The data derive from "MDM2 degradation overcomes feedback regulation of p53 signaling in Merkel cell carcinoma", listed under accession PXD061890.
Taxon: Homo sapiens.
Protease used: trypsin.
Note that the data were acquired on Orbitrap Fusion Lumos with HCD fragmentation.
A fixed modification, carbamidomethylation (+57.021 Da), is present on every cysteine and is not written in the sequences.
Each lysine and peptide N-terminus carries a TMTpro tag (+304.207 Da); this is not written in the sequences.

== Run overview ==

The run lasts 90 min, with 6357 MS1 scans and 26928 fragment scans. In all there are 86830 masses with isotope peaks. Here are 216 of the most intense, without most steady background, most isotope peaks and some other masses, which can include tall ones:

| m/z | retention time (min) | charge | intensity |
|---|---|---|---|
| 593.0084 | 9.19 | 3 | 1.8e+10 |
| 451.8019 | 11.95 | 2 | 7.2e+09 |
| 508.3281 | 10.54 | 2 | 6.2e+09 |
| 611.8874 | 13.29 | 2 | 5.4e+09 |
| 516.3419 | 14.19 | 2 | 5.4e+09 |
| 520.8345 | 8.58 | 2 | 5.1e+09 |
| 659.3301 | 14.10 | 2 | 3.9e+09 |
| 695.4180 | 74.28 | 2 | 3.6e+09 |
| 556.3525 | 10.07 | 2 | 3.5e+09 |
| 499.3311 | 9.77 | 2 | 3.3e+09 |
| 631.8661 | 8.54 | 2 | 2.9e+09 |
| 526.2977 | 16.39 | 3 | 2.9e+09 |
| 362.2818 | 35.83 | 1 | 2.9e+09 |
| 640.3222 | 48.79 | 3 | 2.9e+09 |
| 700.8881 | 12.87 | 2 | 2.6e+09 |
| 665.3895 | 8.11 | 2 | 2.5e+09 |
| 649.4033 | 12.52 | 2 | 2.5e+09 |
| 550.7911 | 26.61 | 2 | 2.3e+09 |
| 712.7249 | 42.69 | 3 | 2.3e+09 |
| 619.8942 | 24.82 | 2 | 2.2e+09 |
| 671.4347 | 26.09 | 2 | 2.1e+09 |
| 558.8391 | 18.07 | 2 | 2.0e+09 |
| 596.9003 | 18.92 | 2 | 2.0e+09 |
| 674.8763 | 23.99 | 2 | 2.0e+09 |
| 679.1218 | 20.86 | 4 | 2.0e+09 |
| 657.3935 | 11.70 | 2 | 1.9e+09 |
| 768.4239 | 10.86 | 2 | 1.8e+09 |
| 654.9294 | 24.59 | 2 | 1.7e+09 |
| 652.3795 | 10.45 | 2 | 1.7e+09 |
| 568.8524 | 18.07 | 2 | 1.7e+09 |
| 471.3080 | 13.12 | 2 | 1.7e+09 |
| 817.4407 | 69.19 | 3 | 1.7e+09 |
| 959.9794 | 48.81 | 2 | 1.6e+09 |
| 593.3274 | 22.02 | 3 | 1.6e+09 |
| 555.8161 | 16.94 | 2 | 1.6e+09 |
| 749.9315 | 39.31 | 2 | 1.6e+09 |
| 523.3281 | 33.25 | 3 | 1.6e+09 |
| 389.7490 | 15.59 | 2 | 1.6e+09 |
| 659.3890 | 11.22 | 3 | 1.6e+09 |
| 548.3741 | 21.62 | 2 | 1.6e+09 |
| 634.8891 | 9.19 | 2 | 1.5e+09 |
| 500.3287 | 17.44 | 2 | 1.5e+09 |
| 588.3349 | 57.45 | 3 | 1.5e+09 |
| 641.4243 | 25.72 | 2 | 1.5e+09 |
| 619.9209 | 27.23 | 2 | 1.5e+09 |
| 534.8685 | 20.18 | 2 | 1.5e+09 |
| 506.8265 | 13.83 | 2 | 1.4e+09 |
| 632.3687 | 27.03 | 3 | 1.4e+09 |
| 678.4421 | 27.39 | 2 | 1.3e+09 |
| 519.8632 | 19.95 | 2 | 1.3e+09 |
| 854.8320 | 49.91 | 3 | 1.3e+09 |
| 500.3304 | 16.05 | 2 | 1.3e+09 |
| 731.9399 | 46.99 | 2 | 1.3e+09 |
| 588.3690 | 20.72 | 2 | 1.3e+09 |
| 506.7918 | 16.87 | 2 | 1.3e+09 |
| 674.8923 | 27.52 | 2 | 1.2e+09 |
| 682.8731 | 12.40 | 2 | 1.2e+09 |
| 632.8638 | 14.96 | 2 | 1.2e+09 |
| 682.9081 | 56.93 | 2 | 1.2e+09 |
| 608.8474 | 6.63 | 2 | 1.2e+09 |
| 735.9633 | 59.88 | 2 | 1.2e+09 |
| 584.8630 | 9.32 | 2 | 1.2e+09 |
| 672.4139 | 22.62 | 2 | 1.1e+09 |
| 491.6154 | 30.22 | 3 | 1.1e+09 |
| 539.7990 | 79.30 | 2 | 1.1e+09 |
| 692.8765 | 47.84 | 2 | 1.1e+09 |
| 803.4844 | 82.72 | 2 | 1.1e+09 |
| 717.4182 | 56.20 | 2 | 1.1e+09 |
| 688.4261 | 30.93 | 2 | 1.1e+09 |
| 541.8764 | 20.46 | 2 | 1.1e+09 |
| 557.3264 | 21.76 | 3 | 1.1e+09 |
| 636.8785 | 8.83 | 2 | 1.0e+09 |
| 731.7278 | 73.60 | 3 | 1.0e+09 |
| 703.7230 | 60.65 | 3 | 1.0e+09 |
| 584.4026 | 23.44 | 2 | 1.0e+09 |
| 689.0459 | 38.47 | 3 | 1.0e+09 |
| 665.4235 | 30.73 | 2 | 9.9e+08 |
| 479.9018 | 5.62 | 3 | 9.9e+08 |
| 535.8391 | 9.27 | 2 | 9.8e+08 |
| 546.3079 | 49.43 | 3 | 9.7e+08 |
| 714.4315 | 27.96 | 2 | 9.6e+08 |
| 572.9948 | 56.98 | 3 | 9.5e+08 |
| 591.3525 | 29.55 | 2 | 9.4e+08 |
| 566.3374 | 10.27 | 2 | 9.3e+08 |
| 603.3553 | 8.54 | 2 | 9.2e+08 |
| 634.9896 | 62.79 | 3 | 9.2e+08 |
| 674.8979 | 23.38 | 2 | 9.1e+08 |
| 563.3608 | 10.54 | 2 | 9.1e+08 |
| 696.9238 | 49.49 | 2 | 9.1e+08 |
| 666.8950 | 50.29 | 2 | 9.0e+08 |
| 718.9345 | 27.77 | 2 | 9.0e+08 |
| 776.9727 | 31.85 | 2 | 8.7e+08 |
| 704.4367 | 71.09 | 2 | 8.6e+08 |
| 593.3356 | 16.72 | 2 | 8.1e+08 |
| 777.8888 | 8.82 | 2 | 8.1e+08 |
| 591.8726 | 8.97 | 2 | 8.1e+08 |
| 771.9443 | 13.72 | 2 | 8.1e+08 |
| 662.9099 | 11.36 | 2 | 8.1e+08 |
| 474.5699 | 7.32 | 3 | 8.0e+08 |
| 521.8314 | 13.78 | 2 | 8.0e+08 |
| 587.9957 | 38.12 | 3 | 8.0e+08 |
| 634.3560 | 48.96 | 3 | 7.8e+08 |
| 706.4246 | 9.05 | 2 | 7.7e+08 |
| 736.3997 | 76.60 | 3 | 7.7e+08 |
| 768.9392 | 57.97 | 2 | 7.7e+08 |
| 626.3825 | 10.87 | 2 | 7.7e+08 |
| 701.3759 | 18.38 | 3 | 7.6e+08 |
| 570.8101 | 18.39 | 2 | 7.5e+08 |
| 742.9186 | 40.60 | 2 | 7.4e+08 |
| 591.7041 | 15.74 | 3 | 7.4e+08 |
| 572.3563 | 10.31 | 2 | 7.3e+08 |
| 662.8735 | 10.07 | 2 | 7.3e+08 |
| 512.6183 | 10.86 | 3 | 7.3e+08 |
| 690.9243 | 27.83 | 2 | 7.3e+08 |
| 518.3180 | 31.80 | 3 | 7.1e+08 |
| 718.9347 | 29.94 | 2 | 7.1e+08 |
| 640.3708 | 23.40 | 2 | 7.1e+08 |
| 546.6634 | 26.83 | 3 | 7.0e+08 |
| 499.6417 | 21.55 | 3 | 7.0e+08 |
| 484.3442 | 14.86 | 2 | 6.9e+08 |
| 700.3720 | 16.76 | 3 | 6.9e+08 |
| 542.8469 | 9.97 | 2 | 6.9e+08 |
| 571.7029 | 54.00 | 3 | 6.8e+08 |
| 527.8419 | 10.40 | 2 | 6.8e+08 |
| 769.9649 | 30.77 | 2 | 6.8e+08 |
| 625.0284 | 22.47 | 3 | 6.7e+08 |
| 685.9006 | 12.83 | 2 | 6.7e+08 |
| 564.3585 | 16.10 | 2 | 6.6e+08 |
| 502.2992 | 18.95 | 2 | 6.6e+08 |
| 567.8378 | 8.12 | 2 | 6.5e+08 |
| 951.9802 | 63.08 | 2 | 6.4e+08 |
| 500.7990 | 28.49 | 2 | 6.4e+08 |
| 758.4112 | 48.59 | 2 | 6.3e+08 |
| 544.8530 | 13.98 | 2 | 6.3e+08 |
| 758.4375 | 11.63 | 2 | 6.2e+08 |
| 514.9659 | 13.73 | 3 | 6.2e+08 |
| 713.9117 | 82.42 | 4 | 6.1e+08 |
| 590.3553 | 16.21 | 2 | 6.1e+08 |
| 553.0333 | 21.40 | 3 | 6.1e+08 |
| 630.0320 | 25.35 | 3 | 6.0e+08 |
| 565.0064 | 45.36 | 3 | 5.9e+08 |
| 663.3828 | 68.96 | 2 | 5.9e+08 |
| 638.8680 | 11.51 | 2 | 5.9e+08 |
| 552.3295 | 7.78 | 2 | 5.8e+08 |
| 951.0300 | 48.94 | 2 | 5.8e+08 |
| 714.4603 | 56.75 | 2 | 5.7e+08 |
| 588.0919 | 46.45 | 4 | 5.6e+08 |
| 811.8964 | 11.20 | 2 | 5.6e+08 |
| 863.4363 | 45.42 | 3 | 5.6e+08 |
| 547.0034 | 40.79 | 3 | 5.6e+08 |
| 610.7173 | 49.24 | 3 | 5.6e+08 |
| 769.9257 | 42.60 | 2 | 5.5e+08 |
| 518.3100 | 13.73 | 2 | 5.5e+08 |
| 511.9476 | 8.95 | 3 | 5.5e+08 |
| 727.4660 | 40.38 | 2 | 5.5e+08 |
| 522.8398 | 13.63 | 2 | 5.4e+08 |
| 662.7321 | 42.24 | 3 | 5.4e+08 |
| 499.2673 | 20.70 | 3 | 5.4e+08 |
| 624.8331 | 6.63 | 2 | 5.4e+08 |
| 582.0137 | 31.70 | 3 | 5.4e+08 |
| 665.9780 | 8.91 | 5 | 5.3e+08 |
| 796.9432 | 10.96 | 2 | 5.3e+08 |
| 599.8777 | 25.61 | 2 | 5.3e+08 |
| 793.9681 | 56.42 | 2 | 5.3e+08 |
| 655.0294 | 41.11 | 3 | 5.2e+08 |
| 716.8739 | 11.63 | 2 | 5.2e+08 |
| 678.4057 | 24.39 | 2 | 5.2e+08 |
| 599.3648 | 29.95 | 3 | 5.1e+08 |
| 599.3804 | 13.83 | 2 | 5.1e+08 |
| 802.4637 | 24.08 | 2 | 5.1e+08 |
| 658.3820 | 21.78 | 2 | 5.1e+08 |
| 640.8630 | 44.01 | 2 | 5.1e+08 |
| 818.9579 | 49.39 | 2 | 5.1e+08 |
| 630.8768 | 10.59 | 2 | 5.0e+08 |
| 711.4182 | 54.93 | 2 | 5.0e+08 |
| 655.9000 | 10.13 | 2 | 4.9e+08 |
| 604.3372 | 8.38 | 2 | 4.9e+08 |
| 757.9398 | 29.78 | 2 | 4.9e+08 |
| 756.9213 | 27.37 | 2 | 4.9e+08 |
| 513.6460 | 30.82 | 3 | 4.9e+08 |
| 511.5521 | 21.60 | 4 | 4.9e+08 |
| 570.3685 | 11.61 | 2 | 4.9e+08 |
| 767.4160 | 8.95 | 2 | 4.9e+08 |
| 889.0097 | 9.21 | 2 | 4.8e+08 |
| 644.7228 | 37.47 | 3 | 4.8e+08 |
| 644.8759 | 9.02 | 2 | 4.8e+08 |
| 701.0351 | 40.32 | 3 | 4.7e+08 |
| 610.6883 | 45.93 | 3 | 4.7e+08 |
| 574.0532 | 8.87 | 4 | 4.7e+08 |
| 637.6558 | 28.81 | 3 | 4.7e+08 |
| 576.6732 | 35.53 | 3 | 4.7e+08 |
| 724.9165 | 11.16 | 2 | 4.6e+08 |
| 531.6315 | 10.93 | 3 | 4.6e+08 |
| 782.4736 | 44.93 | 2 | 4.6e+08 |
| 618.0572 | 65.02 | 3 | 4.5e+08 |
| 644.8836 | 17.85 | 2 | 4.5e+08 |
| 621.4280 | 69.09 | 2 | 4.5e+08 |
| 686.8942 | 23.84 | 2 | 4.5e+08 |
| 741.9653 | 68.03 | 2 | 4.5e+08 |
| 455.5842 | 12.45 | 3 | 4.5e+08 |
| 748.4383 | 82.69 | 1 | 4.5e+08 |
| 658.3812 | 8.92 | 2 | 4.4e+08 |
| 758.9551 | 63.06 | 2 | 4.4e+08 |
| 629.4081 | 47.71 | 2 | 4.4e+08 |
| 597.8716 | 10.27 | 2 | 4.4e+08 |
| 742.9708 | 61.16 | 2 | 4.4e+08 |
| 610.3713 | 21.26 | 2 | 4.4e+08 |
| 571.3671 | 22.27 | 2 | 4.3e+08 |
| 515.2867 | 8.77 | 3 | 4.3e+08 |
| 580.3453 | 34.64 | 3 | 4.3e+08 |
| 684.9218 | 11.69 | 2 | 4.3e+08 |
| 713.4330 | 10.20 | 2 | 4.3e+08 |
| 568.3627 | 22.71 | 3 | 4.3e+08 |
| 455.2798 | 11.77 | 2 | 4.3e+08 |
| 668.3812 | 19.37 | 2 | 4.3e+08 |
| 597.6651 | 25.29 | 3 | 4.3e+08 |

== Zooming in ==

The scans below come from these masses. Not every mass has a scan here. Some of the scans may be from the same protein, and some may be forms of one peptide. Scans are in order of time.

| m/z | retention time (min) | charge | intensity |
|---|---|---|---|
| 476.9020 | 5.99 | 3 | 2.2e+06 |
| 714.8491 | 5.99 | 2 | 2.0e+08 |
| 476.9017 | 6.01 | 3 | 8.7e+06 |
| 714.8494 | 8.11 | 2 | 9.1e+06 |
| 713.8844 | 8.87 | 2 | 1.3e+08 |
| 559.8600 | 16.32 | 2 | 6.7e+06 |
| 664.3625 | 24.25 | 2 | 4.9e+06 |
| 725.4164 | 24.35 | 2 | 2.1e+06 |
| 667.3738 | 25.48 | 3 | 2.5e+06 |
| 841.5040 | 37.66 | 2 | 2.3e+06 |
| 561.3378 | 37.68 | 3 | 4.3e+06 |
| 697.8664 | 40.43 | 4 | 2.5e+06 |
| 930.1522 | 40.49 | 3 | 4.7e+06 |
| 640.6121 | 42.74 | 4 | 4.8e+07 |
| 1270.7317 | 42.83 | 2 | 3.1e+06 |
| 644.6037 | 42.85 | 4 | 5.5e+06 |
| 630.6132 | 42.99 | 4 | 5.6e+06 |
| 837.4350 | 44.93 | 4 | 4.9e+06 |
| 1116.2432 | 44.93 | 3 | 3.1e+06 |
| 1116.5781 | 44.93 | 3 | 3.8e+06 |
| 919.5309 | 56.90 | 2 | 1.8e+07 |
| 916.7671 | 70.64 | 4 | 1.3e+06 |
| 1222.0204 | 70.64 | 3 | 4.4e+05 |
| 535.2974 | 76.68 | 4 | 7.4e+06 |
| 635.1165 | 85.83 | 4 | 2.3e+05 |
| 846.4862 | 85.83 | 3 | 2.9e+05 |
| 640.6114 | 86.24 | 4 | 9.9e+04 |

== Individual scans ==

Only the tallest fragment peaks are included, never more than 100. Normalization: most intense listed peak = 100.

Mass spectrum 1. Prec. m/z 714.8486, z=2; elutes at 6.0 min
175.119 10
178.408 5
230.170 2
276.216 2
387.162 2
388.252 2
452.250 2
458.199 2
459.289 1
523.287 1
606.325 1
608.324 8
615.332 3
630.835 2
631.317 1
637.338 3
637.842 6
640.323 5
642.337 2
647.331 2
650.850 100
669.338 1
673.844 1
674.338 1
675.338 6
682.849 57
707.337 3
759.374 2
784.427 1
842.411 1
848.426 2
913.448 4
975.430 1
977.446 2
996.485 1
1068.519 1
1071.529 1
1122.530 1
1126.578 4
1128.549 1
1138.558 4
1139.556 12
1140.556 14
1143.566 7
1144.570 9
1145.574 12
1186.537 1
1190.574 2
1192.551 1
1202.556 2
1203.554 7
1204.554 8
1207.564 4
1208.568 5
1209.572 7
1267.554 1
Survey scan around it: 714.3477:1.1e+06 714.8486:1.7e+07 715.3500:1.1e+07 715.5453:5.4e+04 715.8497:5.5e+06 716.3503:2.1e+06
Leading candidate: M[+15.9949]AM[+15.9949]QNLNDR (fairly confident, 90%)
Assigned peaks:
175.119	y1
387.162	y3-NH3
452.250	b1
459.289	b2-CH4SO
523.287	b2
606.325	b3-CH4SO
631.317	y5
682.849	p-CH4SO^2
759.374	y6
842.411	y7-CH4SO
848.426	b5-CH4SO
913.448	y8-CH4SO
977.446	y8
1122.530	b7-NH3
1139.556	b7
1140.556	b7 isotope
1190.574	b8-CH4SO

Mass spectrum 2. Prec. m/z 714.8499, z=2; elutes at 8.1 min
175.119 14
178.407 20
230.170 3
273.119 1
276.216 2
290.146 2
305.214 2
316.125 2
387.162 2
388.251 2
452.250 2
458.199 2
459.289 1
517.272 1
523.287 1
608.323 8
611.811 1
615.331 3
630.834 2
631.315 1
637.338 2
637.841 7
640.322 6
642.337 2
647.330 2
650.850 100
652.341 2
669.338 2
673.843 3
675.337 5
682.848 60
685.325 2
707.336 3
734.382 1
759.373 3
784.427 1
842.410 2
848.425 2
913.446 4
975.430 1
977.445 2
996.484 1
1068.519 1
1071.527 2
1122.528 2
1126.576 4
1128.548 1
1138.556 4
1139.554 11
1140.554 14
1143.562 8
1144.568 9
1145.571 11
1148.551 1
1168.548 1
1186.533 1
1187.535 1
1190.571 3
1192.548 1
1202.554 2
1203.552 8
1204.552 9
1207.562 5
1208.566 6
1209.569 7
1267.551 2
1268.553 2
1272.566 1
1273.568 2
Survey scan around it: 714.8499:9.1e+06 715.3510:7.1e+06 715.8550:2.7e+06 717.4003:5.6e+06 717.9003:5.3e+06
Same precursor as scan 1, but 2 min later. Shared peaks include that scan's b1, b2, b7, y1, y5, y6 and y8.
Leading candidate: M[+15.9949]AM[+15.9949]QNLNDR (fairly confident, 90%)
Assigned peaks:
175.119	y1
273.119	y2-NH3
290.146	y2
305.214	whole tag
387.162	y3-NH3
452.250	b1
459.289	b2-CH4SO
517.272	y4
523.287	b2
631.315	y5
682.848	p-CH4SO^2
734.382	b4-CH4SO
759.373	y6
842.410	y7-CH4SO
848.425	b5-CH4SO
913.446	y8-CH4SO
977.445	y8
1122.528	b7-NH3
1139.554	b7
1140.554	b7 isotope
1190.571	b8-CH4SO

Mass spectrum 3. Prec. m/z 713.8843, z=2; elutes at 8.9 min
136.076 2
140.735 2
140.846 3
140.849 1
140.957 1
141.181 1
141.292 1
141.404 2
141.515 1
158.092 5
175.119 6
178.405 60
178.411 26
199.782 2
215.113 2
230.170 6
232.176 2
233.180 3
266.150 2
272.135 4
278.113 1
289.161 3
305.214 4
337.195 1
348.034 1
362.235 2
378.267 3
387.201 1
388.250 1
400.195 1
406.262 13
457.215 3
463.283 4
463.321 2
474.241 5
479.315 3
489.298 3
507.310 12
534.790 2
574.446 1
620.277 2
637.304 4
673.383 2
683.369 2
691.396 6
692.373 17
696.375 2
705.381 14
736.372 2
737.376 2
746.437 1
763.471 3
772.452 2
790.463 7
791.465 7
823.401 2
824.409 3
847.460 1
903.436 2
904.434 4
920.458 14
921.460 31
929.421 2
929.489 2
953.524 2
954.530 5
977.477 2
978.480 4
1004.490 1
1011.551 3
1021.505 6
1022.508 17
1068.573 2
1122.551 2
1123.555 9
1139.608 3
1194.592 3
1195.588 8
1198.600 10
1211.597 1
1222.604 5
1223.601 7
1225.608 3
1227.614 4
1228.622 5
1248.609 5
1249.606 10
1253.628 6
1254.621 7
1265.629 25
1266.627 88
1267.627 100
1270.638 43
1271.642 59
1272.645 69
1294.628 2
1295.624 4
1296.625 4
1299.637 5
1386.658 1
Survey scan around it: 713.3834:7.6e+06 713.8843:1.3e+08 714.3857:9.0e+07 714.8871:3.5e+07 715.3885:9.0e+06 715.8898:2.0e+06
Leading candidate: TTPSVYGGAGGR (confident, 99%)
Assigned peaks:
136.076	Y immonium
158.092	y1-NH3
175.119	y1
215.113	y2-NH3
272.135	y3-NH3
289.161	y3
305.214	whole tag
378.267	a1
400.195	y5-NH3
406.262	b1
457.215	y6-NH3
474.241	y6
479.315	a2
489.298	b2-H2O
507.310	b2
620.277	y7-NH3
637.304	y7
673.383	b4-H2O
691.396	b4
736.372	y8
772.452	b5-H2O
790.463	b5
823.401	y9
903.436	y10-NH3
920.458	y10
953.524	b6
1021.505	y11

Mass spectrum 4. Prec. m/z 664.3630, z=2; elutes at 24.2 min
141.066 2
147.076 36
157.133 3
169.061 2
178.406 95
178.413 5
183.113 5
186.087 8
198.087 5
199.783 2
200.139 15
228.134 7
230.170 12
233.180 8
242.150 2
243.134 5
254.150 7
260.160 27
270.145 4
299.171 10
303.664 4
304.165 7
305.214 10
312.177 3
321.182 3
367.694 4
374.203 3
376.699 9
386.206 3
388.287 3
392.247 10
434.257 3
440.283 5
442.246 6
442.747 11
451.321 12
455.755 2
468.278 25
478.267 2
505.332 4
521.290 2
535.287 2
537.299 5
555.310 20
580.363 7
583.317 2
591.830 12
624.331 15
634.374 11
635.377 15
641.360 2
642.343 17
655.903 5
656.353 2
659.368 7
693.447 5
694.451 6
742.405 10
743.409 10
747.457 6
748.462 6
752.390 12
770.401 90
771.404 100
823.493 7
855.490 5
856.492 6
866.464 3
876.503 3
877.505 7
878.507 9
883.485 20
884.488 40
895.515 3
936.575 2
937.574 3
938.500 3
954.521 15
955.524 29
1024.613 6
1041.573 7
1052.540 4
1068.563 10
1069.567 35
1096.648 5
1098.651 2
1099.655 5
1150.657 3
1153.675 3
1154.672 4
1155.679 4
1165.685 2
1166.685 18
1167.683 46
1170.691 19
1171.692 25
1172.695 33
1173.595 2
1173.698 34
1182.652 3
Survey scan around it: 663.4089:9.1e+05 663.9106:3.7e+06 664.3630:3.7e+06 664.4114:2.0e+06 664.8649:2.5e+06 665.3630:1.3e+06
Leading candidate: YSSQLANLQ (confident, 99%)
Assigned peaks:
147.076	y1
242.150	y2-H2O
243.134	y2-NH3
260.160	y2
299.171	internal-LAN
305.214	whole tag
374.203	y3
440.283	a1
468.278	b1
537.299	b2-H2O
555.310	b2
624.331	b3-H2O
642.343	b3
742.405	a4
752.390	b4-H2O
770.401	b4
855.490	a5
866.464	b5-NH3
883.485	b5
954.521	b6
1068.563	b7

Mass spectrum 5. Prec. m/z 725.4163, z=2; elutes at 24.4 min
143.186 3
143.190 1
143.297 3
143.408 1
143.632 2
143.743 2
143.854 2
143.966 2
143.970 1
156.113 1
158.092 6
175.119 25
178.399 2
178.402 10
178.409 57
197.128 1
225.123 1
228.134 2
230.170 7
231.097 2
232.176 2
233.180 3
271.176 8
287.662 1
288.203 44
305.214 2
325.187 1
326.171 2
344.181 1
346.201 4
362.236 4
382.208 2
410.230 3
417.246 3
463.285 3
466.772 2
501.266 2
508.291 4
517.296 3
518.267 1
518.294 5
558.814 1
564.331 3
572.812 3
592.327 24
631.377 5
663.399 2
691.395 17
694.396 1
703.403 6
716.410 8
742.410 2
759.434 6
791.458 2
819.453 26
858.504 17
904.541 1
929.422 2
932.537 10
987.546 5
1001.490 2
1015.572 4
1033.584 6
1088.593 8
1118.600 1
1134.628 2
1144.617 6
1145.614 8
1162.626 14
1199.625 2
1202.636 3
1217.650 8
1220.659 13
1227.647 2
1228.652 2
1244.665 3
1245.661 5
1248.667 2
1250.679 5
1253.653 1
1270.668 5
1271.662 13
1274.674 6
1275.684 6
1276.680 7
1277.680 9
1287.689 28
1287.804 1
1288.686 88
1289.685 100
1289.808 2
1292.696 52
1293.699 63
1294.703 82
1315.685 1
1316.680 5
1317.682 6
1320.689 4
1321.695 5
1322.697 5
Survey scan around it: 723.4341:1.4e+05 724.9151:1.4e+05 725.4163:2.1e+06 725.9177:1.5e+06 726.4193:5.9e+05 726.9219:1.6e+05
Leading candidate: GTEVQLTELR (confident, 99%)
Assigned peaks:
158.092	y1-NH3
175.119	y1
271.176	y2-NH3
288.203	y2
305.214	whole tag
326.171	internal-LTE-H2O
344.181	internal-LTE
362.236	b1
417.246	y3
463.285	b2
501.266	y4-NH3
518.294	y4
564.331	a3
592.327	b3
631.377	y5
663.399	a4
691.395	b4
716.410	p-H2O^2
742.410	y6-NH3
759.434	y6
791.458	a5
819.453	b5
858.504	y7
904.541	a6
932.537	b6
987.546	y8
1015.572	b7-H2O
1033.584	b7
1088.593	y9
1134.628	a8
1144.617	b8-H2O
1145.614	b8-H2O isotope
1162.626	b8

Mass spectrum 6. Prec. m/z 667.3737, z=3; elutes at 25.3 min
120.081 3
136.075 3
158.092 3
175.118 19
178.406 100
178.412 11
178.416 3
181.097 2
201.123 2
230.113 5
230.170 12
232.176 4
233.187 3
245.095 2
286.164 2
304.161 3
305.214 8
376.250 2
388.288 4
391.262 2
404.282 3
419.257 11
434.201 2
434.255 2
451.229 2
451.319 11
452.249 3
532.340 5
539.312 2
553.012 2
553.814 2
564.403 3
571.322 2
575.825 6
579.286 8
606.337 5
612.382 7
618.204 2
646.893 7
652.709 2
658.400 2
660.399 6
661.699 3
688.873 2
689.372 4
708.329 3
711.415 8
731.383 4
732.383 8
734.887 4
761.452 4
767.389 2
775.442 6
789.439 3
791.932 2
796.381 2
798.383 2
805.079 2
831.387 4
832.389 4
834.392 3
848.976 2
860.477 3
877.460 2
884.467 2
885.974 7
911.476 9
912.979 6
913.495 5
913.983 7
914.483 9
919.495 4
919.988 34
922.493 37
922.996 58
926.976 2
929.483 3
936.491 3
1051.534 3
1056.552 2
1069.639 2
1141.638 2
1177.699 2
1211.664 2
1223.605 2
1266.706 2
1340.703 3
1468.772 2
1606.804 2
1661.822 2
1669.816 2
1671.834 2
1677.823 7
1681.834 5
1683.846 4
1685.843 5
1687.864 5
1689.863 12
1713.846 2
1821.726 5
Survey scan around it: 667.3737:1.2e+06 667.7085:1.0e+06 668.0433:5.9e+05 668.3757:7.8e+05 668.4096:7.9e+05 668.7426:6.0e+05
Leading candidate: NLQEAKEQFER (confident, 99%)
Assigned peaks:
120.081	F immonium
158.092	y1-NH3
175.118	y1
304.161	y2
305.214	whole tag
391.262	a1
419.257	b1
434.201	y3-NH3
451.229	y3
532.340	b2
579.286	y4
606.337	y7^2
646.893	b6^2
660.399	b3
661.699	p-NH3^3
708.329	y5
711.415	b7^2
734.887	y9^2
775.442	b8^2
789.439	b4
848.976	b9^2
860.477	b5
913.495	b10^2
1211.664	y7
1340.703	y8
1468.772	y9

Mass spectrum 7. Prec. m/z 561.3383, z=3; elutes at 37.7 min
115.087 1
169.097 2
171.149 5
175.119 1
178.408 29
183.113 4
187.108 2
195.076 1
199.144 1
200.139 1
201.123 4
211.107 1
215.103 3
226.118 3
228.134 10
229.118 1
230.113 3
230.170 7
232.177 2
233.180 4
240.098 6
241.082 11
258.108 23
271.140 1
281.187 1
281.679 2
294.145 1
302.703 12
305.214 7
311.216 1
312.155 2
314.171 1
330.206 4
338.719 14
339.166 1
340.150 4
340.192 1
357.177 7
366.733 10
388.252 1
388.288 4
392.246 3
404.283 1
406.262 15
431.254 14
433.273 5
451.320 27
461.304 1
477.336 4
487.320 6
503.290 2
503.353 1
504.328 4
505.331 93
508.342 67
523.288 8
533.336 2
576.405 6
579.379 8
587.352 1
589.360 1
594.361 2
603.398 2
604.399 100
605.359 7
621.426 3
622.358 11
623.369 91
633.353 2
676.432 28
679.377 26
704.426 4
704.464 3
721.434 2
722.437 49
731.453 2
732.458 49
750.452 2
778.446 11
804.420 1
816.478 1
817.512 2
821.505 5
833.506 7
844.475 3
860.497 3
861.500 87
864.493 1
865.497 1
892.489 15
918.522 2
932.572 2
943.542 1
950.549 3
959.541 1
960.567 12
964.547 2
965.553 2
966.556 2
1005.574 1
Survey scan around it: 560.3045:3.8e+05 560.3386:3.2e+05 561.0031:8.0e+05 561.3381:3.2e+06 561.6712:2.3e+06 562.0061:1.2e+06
Leading candidate: TVVQEVVDGK (confident, 99%)
Assigned peaks:
171.149	internal-VV-CO
187.108	internal-VD-CO
199.144	internal-VV
200.139	internal-VQ-CO
201.123	internal-EV-CO
211.107	internal-EV-H2O
215.103	internal-VD
228.134	internal-VQ
229.118	internal-EV
230.113	internal-QE-CO
240.098	internal-QE-H2O
258.108	internal-QE
305.214	whole tag
314.171	internal-VVD
339.166	internal-VQE-H2O
357.177	internal-VQE
406.262	b1
451.320	y1
477.336	a2
487.320	b2-H2O
505.331	b2
508.342	y2
576.405	a3
604.399	b3
605.359	y3-H2O
623.369	y3
704.426	y4-H2O
704.464	a4
722.437	y4
732.458	b4
821.505	y5
833.506	a5
844.475	b5-NH3
861.500	b5
932.572	a6
943.542	b6-NH3
950.549	y6
960.567	b6

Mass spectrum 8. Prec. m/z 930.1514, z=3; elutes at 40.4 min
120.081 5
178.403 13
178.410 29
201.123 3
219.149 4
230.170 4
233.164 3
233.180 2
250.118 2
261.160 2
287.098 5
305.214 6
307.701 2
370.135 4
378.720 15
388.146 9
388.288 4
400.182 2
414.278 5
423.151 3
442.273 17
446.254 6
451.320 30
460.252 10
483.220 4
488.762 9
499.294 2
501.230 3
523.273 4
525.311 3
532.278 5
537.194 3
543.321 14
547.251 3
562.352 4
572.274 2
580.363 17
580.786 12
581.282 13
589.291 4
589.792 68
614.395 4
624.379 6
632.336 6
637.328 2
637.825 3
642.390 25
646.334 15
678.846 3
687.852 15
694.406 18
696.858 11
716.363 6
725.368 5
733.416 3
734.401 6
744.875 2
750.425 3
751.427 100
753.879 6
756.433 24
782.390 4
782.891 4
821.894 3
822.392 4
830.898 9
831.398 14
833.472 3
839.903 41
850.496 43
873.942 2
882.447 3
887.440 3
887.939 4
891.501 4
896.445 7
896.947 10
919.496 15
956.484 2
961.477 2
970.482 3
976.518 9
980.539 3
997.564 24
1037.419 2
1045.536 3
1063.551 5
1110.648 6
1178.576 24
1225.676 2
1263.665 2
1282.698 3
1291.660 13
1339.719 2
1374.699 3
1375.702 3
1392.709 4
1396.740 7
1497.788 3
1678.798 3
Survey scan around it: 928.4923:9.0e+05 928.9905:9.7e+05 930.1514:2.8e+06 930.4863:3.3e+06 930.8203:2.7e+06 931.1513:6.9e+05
Leading candidate: HTVNYGSDLTGGGDLFVGNEK (confident, 99%)
Assigned peaks:
120.081	F immonium
201.123	internal-TV
233.164	internal-LF-CO
261.160	internal-LF
287.098	internal-GGGD
305.214	whole tag
378.720	b4^2
400.182	internal-VGNE
414.278	a1
423.151	internal-YGSD
442.273	b1
451.320	y1
460.252	b5^2
488.762	b6^2
523.273	b7-H2O^2
525.311	b2-H2O
532.278	b7^2
543.321	b2
562.352	y2-H2O
580.363	y2
580.786	b8-H2O^2
581.282	b8-NH3^2
589.792	b8^2
614.395	a3
624.379	b3-H2O
637.328	b9-H2O^2
637.825	b9-NH3^2
642.390	b3
646.334	b9^2
687.852	b10-H2O^2
694.406	y3
696.858	b10^2
716.363	b11-H2O^2
725.368	b11^2
733.416	y4-H2O
734.401	y4-NH3
744.875	b12-H2O^2
751.427	y4
753.879	b12^2
756.433	b4
782.390	b13^2
782.891	b13^2 isotope
830.898	b14-H2O^2
831.398	b14-NH3^2
833.472	y5-NH3
839.903	b14^2
850.496	y5
887.440	b15-H2O^2
887.939	b15-NH3^2
891.501	a5
896.445	b15^2
896.947	b15^2 isotope
919.496	b5
976.518	b6
980.539	y6-NH3
997.564	y6
1045.536	b7-H2O
1063.551	b7
1110.648	y7
1178.576	b8
1225.676	y8
1263.665	a9
1282.698	y9
1291.660	b9
1339.719	y10
1374.699	b10-H2O
1375.702	b10-H2O isotope
1392.709	b10
1396.740	y11
1497.788	y12
1678.798	b14

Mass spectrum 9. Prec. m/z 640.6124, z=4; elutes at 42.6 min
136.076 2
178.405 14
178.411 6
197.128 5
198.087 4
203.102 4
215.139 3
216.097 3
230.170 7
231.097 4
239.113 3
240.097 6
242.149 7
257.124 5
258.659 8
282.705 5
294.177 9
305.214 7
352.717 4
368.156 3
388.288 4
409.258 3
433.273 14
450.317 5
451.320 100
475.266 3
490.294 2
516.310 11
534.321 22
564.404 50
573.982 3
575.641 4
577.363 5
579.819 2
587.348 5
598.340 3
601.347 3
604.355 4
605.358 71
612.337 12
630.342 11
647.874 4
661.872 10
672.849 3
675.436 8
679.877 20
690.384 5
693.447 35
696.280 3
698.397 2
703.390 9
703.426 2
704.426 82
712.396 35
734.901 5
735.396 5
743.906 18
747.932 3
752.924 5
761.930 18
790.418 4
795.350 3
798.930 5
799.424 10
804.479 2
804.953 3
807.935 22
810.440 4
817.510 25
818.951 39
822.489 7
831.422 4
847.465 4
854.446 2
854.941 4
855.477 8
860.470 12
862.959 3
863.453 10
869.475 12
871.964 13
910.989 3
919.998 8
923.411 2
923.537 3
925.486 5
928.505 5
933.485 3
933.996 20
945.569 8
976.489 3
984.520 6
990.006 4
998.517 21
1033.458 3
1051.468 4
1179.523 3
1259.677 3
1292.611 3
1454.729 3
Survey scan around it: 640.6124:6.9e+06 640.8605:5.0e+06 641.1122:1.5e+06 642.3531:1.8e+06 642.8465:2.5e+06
Leading candidate: unassigned

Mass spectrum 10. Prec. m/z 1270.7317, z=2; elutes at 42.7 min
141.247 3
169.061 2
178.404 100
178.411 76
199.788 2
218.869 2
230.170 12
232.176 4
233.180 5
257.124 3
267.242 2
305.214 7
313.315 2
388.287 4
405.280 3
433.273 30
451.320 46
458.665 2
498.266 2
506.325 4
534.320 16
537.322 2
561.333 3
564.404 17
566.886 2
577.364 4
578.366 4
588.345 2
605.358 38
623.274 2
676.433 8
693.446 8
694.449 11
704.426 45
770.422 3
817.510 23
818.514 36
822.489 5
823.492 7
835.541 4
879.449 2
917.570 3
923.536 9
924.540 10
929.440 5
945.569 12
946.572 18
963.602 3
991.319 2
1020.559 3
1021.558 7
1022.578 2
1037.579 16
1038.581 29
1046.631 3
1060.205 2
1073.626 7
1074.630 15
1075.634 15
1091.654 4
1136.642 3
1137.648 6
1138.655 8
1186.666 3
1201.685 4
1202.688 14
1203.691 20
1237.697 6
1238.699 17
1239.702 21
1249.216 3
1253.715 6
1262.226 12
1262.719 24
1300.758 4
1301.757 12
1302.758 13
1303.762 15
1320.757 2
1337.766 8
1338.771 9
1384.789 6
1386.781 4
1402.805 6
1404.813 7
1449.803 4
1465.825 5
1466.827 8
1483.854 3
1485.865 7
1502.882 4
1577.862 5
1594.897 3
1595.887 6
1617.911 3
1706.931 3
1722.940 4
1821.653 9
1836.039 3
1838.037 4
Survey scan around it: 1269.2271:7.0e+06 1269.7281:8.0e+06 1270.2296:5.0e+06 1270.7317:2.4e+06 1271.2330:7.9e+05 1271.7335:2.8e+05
Leading candidate: QTAVLQQQVTVNTEELK selected as M+3 (confident, 99%)
Assigned peaks:
305.214	whole tag
405.280	a1
433.273	b1
451.320	y1
498.266	internal-LQQQ
506.325	a2
534.320	b2
564.404	y2
577.364	a3
578.366	a3 isotope
605.358	b3
676.433	a4
693.446	y3
694.449	y3 isotope
704.426	b4
817.510	b5
818.514	b5 isotope
822.489	y4
823.492	y4 isotope
917.570	a6
923.536	y5
924.540	y5 isotope
945.569	b6
946.572	b6 isotope
1020.559	y6-NH3
1021.558	y6-NH3 isotope
1037.579	y6
1038.581	y6 isotope
1073.626	b7
1074.630	b7 isotope
1075.634	b7 2nd isotope
1136.642	y7
1137.648	y7 isotope
1138.655	y7 2nd isotope
1201.685	b8
1202.688	b8 isotope
1203.691	b8 2nd isotope
1237.697	y8
1238.699	y8 isotope
1239.702	y8 2nd isotope
1300.758	b9
1301.757	b9 isotope
1302.758	b9 2nd isotope
1303.762	b9 3rd isotope
1483.854	b11-NH3

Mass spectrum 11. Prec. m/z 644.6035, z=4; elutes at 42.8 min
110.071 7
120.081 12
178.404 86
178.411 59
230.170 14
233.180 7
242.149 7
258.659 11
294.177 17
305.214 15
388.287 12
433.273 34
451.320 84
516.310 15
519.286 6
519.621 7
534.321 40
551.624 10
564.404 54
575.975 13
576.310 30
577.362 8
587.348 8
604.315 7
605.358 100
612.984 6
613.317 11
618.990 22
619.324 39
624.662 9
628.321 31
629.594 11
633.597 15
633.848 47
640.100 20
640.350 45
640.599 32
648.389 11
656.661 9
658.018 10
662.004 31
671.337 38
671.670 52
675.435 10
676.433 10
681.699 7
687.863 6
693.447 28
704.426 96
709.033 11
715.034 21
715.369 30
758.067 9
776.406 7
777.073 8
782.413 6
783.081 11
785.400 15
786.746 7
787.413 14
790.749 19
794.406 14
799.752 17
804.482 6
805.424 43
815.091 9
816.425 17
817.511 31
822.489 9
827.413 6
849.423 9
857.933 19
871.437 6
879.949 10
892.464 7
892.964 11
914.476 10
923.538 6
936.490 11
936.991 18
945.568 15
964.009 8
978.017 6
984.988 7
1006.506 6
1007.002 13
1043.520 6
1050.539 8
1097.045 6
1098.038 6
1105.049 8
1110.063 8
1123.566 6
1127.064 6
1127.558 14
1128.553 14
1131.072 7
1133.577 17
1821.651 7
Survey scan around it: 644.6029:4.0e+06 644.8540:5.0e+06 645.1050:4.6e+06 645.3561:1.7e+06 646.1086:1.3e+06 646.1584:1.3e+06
Leading candidate: none found

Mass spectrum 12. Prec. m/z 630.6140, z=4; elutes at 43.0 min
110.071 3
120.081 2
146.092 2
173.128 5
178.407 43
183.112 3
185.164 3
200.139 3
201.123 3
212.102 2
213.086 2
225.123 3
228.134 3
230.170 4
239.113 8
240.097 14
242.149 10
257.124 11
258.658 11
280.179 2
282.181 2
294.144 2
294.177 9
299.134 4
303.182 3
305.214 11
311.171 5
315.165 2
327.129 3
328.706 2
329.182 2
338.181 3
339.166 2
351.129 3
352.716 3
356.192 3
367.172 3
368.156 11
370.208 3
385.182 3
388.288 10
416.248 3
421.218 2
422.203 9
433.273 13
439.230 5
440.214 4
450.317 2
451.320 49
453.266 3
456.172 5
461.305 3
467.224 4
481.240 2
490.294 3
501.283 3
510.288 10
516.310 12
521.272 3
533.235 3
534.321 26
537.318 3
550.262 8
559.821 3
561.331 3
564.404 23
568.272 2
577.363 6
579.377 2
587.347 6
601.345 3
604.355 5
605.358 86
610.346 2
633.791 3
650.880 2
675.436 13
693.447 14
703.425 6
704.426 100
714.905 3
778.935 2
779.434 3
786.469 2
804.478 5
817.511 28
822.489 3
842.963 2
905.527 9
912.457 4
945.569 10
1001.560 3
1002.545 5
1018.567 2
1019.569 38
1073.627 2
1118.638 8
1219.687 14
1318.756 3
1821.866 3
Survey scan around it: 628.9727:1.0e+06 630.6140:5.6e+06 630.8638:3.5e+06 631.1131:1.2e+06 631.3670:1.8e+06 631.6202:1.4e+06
Leading candidate: QTAVLQQQVTVNT[-18.0106]EELK (tentative, 60%); or QTAVLQQQVTVNTE[-18.0106]ELK (doubtful, 30%)
The peaks do not settle the modification site.
Assigned peaks, taking the likeliest candidate:
173.128	internal-VT-CO
183.112	internal-VT-H2O
200.139	internal-QV-CO
201.123	internal-VT
213.086	internal-T[-18.0106]E
228.134	internal-QV
242.149	internal-LQ
257.124	internal-QQ
305.214	whole tag
311.171	internal-QVT-H2O
315.165	internal-TVN
327.129	internal-NT[-18.0106]E
329.182	internal-QVT
356.192	internal-QQV
370.208	internal-LQQ
385.182	internal-QQQ
433.273	b1
451.320	y1
453.266	y5^2
456.172	internal-NT[-18.0106]EE
501.283	y6-H2O^2
510.288	y6^2
516.310	b2-H2O
534.321	b2
559.821	y7^2
564.404	y2
577.363	a3
587.347	b3-H2O
601.345	y8-H2O^2
605.358	b3
610.346	y8^2
650.880	y9-H2O^2
675.436	y3-H2O
693.447	y3
704.426	b4
714.905	y10-H2O^2
778.935	y11-H2O^2
779.434	y11-H2O^2 isotope
804.478	y4-H2O
817.511	b5
822.489	y4
842.963	y12-H2O^2
905.527	y5
945.569	b6
1001.560	y6-H2O
1002.545	y6-NH3
1019.569	y6
1073.627	b7
1118.638	y7
1219.687	y8
1318.756	y9

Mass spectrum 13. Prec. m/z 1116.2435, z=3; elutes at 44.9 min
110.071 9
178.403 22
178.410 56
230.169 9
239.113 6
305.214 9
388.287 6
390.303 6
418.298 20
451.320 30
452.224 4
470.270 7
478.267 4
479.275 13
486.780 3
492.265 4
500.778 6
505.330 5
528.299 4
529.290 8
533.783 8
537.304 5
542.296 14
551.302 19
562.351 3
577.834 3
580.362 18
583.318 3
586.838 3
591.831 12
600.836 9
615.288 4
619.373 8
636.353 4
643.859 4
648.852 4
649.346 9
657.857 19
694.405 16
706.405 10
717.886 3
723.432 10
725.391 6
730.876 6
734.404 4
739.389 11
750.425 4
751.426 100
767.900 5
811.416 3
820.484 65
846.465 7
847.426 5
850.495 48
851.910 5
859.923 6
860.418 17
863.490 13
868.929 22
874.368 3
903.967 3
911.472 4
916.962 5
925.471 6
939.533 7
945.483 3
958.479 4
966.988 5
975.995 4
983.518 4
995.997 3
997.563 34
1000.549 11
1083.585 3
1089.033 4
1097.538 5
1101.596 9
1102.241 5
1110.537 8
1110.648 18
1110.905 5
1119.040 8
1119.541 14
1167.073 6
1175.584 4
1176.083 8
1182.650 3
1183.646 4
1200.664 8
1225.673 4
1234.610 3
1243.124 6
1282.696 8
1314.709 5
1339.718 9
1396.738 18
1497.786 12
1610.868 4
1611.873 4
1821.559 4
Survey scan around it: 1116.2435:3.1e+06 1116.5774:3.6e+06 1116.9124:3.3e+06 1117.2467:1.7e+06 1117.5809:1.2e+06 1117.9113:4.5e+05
Relative to scan 8, the neutral mass is about 558.28 Da heavier. Shared peaks include scan 8's y5, y6, y7, y8, y9, y10, y11 and y12. Moved by the same mass, divided by the ion's charge: scan 8's b1 to 1000.549 (b6 here), b2 to 1101.596 (b7 here), b3 to 1200.664 (b8 here), b4 to 1314.709 (b9 here), b4^2 to 657.857 (b9^2 here).
Leading candidate: ISNSR[+0.9840]HTVNYGSDLTGGGDLFVGNEK (fairly confident, 90%)
Assigned peaks:
110.071	H immonium
239.113	internal-HT
305.214	whole tag
390.303	a1
418.298	b1
451.320	y1
452.224	internal-HTVN
492.265	b6-NH3^2
500.778	b6^2
505.330	b2
542.296	b7-H2O^2
551.302	b7^2
562.351	y2-H2O
580.362	y2
591.831	b8-H2O^2
600.836	b8^2
619.373	b3
648.852	b9-H2O^2
649.346	b9-NH3^2
657.857	b9^2
694.405	y3
706.405	b4
730.876	b10-NH3^2
734.404	y4-NH3
739.389	b10^2
751.426	y4
767.900	b11^2
811.416	b12^2
846.465	b5-NH3
850.495	y5
859.923	b13-H2O^2
860.418	b13-NH3^2
863.490	b5
868.929	b13^2
916.962	b14-NH3^2
925.471	b14^2
966.988	b15-H2O^2
975.995	b15^2
983.518	b6-NH3
995.997	b16-NH3^2
997.563	y6
1000.549	b6
1083.585	b7-H2O
1101.596	b7
1110.537	b19-NH3^2
1110.648	y7
1119.040	b19^2
1119.541	b19^2 isotope
1167.073	b20-NH3^2
1175.584	b20^2
1176.083	b20^2 isotope
1182.650	b8-H2O
1183.646	b8-NH3
1200.664	b8
1225.673	y8
1282.696	y9
1314.709	b9
1339.718	y10
1396.738	y11
1497.786	y12
1610.868	y13
1611.873	y13 isotope

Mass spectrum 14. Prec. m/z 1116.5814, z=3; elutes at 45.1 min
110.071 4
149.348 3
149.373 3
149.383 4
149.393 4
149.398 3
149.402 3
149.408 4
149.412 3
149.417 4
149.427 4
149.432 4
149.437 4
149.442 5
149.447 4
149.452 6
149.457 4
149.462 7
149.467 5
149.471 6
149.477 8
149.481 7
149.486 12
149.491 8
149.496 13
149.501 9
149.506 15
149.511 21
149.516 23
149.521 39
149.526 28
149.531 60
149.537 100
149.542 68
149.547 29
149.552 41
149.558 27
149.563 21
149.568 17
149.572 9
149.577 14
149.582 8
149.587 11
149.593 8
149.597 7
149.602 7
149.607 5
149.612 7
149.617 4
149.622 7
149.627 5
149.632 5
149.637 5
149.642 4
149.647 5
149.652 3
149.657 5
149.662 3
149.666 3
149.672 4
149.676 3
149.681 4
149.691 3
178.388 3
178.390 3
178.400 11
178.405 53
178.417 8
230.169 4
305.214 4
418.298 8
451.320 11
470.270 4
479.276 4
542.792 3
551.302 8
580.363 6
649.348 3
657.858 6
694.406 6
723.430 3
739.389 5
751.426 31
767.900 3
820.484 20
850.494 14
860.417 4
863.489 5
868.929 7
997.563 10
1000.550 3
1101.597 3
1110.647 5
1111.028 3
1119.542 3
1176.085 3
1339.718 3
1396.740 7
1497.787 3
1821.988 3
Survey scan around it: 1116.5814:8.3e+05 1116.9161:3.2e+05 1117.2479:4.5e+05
Leading candidate: ISN[+0.9840]SRHTVNYGSDLTGGGDLFVGNEK selected as M+1 (fairly confident, 90%)
Assigned peaks:
110.071	H immonium
305.214	whole tag
418.298	b1
451.320	y1
542.792	b7-NH3^2
551.302	b7^2
580.363	y2
649.348	b9-NH3^2
657.858	b9^2
694.406	y3
739.389	b10^2
751.426	y4
767.900	b11^2
850.494	y5
860.417	b13-NH3^2
863.489	b5
868.929	b13^2
997.563	y6
1000.550	b6
1101.597	b7
1110.647	y7
1339.718	y10
1396.740	y11
1497.787	y12

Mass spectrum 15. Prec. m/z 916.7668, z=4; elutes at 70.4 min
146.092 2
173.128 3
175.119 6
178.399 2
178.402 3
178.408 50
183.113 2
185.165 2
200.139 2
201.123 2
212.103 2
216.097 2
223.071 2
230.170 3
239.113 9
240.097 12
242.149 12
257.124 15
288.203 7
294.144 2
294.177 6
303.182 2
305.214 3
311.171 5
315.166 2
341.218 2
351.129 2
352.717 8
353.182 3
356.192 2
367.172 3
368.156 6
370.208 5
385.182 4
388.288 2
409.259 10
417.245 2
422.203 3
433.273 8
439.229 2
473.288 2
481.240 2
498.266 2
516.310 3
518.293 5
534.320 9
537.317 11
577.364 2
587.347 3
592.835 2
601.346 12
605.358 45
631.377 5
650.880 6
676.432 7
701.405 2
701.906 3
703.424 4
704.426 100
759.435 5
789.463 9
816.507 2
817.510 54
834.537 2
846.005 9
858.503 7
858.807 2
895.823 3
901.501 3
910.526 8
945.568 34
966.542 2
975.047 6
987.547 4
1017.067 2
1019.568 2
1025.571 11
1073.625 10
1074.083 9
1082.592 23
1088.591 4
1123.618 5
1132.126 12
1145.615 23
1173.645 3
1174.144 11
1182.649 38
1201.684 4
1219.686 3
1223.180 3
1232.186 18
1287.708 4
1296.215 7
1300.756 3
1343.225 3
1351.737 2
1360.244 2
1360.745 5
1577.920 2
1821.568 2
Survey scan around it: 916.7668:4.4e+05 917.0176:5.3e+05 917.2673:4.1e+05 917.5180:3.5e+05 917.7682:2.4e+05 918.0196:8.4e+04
Compared with scan 5, the neutral mass is about 2214.22 Da heavier. Recurring here: scan 5's y2, y3, y4, y5, y6, y7, y8 and y9.
Leading candidate: QTAVLQQQVTVNTEELKGTEVQLTELR (confident, 99%)
Assigned peaks:
173.128	internal-VT-CO
175.119	y1
183.113	internal-VT-H2O
201.123	internal-VT
216.097	internal-NT
242.149	internal-LQ
257.124	internal-QQ
288.203	y2
305.214	whole tag
315.166	internal-TVN
341.218	internal-VLQ
356.192	internal-QQV
370.208	internal-LQQ
385.182	internal-QQQ
417.245	y3
433.273	b1
498.266	internal-LQQQ
516.310	b2-H2O
518.293	y4
534.320	b2
577.364	a3
587.347	b3-H2O
605.358	b3
631.377	y5
676.432	a4
704.426	b4
759.435	y6
789.463	y11^2
817.510	b5
846.005	y12^2
858.503	y7
910.526	y13^2
945.568	b6
966.542	y14-NH3^2
975.047	y14^2
987.547	y8
1025.571	y15^2
1073.625	b7
1074.083	y16-NH3^2
1082.592	y16^2
1088.591	y9
1123.618	y17-NH3^2
1132.126	y17^2
1145.615	y10
1173.645	y18-H2O^2
1174.144	y18-NH3^2
1182.649	y18^2
1201.684	b8
1223.180	y19-H2O^2
1232.186	y19^2
1287.708	y20-NH3^2
1296.215	y20^2
1300.756	b9
1351.737	y21-NH3^2
1360.244	y21^2
1360.745	y21^2 isotope
1577.920	y11

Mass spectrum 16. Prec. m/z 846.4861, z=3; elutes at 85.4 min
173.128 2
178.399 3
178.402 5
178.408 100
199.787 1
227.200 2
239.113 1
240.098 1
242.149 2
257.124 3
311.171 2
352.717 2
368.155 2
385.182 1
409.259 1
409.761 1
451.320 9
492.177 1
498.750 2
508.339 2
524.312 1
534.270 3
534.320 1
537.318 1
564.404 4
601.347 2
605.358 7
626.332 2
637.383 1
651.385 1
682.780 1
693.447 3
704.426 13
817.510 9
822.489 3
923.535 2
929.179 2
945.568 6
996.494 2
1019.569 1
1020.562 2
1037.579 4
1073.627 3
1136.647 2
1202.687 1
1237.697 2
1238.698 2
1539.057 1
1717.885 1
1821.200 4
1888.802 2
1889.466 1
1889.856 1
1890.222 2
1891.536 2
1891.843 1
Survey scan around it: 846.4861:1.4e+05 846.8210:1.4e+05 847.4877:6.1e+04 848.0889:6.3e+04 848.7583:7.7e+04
Compared with scan 15, the neutral mass is about 1126.60 Da lighter. Recurring here: that scan's b2, b3, b4, b5, b6 and b7. Moved by the same mass: scan 15's y11 to 451.320 (y1 here).
Leading candidate: QTAVLQQQVTVNTEELK (confident, 99%)
Assigned peaks:
385.182	internal-QQQ
451.320	y1
534.320	b2
564.404	y2
605.358	b3
693.447	y3
704.426	b4
817.510	b5
822.489	y4
923.535	y5
945.568	b6
1019.569	y6-H2O
1020.562	y6-NH3
1037.579	y6
1073.627	b7
1136.647	y7
1237.697	y8
1238.698	y8 isotope

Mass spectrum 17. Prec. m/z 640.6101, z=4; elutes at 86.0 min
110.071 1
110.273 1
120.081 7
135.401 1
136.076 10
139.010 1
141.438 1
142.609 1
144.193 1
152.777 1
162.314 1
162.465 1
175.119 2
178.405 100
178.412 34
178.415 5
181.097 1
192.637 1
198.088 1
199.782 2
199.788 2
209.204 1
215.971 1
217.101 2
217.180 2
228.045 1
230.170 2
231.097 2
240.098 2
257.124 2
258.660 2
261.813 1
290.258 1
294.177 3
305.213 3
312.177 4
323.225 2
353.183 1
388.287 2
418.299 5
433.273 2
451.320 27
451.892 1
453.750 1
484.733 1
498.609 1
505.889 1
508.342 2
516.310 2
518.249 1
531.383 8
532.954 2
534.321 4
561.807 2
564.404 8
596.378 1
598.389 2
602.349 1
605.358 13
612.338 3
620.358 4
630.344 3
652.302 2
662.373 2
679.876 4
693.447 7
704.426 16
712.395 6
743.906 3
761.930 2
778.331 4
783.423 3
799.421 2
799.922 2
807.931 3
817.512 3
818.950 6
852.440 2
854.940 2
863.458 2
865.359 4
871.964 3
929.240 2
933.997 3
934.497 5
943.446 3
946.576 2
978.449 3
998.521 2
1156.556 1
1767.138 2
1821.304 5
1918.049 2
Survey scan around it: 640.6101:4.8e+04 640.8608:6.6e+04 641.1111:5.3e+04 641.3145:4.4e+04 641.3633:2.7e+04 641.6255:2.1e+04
Against scan 16, the neutral mass is about 21.97 Da heavier. Shared peaks include scan 16's b2, b3, b4, b5, y1, y2 and y3.
Leading candidate: QTAVLQQQVTVNTEELK plus a sodium ion in place of a proton (+21.982 Da), site not determined (fairly confident, 90%)
Assigned peaks:
305.213	whole tag
433.273	b1
451.320	y1
516.310	b2-H2O
534.321	b2
564.404	y2
605.358	b3
630.344	y8^2
679.876	y9^2
693.447	y3
704.426	b4
743.906	y10^2
799.421	y11-NH3^2
799.922	y11-NH3^2 isotope
807.931	y11^2
817.512	b5
863.458	y12-NH3^2
871.964	y12^2

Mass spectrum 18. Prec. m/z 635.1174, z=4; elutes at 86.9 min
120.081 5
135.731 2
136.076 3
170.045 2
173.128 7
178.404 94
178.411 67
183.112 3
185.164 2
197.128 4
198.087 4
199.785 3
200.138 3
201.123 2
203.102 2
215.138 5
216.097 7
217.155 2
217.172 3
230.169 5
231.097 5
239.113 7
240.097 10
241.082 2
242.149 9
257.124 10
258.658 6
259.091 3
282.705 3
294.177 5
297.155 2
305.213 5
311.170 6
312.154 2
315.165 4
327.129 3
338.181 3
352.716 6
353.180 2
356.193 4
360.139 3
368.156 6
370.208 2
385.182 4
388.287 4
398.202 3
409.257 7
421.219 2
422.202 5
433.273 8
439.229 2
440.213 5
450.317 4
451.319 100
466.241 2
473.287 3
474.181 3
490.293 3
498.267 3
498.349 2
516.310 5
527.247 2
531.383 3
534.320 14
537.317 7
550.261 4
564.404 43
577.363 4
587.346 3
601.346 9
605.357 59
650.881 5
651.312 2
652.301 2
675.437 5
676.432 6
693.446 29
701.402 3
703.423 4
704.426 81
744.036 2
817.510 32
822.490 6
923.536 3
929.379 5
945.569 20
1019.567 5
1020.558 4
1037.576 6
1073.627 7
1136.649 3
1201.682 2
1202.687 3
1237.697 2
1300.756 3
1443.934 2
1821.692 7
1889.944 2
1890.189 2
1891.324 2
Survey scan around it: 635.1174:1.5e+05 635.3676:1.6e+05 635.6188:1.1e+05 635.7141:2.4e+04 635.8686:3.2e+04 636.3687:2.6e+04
The same neutral mass as scan 16, in a different charge state, but 2 min later. Recurring here: scan 16's y1, y2, y3, y4, y5, y6, y7 and y8.
Leading candidate: QTAVLQQQVTVNTEELK (confident, 99%)
Assigned peaks:
173.128	internal-VT-CO
183.112	internal-VT-H2O
198.087	internal-NT-H2O
201.123	internal-VT
203.102	internal-TE-CO
216.097	internal-NT
231.097	internal-TE
241.082	internal-EE-H2O
242.149	internal-LQ
257.124	internal-QQ
259.091	internal-EE
282.705	y2^2
297.155	internal-TVN-H2O
305.213	whole tag
315.165	internal-TVN
356.193	internal-QQV
360.139	internal-TEE
370.208	internal-LQQ
385.182	internal-QQQ
433.273	b1
451.319	y1
474.181	internal-NTEE
498.267	internal-LQQQ
516.310	b2-H2O
534.320	b2
564.404	y2
577.363	a3
587.346	b3-H2O
605.357	b3
675.437	y3-H2O
676.432	a4
693.446	y3
704.426	b4
817.510	b5
822.490	y4
923.536	y5
945.569	b6
1019.567	y6-H2O
1020.558	y6-NH3
1037.576	y6
1073.627	b7
1136.649	y7
1201.682	b8
1202.687	b8 isotope
1237.697	y8
1300.756	b9

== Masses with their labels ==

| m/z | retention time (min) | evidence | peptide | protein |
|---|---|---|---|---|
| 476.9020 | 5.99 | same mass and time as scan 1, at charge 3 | M[+15.9949]AM[+15.9949]QNLNDR | KRT20 (or a close relative) |
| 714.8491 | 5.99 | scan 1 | M[+15.9949]AM[+15.9949]QNLNDR | KRT20 (or a close relative) |
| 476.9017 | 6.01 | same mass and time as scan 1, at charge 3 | M[+15.9949]AM[+15.9949]QNLNDR | KRT20 (or a close relative) |
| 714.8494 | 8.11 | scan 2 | M[+15.9949]AM[+15.9949]QNLNDR | KRT20 (or a close relative) |
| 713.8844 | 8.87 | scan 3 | TTPSVYGGAGGR | KRT20 (or a close relative) |
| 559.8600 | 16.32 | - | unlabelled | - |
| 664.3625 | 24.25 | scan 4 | YSSQLANLQ | KRT20 (or a close relative) |
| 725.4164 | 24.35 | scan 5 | GTEVQLTELR | KRT20 (or a close relative) |
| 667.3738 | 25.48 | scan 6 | NLQEAKEQFER | KRT20 (or a close relative) |
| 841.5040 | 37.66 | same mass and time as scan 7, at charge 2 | TVVQEVVDGK | KRT20 (or a close relative) |
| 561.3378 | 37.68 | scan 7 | TVVQEVVDGK | KRT20 (or a close relative) |
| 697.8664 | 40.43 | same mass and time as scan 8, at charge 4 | HTVNYGSDLTGGGDLFVGNEK | KRT20 (or a close relative) |
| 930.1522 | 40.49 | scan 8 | HTVNYGSDLTGGGDLFVGNEK | KRT20 (or a close relative) |
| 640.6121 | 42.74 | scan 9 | unlabelled | - |
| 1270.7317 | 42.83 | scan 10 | QTAVLQQQVTVNTEELK selected as M+3 | KRT20 (or a close relative) |
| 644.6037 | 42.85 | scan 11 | unlabelled | - |
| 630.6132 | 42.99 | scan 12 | QTAVLQQQVTVNT[-18.0106]EELK (site uncertain) | KRT20 (or a close relative) |
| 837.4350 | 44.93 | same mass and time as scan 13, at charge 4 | ISNSR[+0.9840]HTVNYGSDLTGGGDLFVGNEK | KRT20 (or a close relative) |
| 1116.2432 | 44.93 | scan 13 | ISNSR[+0.9840]HTVNYGSDLTGGGDLFVGNEK | KRT20 (or a close relative) |
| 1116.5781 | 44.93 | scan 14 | ISN[+0.9840]SRHTVNYGSDLTGGGDLFVGNEK selected as M+1 | KRT20 (or a close relative) |
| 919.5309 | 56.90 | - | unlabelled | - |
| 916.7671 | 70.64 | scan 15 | QTAVLQQQVTVNTEELKGTEVQLTELR | KRT20 (or a close relative) |
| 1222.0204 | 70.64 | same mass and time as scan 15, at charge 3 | QTAVLQQQVTVNTEELKGTEVQLTELR | KRT20 (or a close relative) |
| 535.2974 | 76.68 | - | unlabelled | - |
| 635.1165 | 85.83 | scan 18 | QTAVLQQQVTVNTEELK | KRT20 (or a close relative) |
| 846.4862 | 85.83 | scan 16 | QTAVLQQQVTVNTEELK | KRT20 (or a close relative) |
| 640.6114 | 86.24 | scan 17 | QTAVLQQQVTVNTEELK + a sodium ion in place of a proton (+21.982 Da) (site open) | KRT20 (or a close relative) |

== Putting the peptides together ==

- Scans 1, 2, 3, 4, 5, 6, 7, 8, 10, 12, 13, 14, 15, 16, 17 and 18: 10 peptides of Keratin, type I cytoskeletal 20 (KRT20, P35900). These scans cover residues 31-42, 46-80, 253-290, 321-329 and 402-411 of its 424 residues.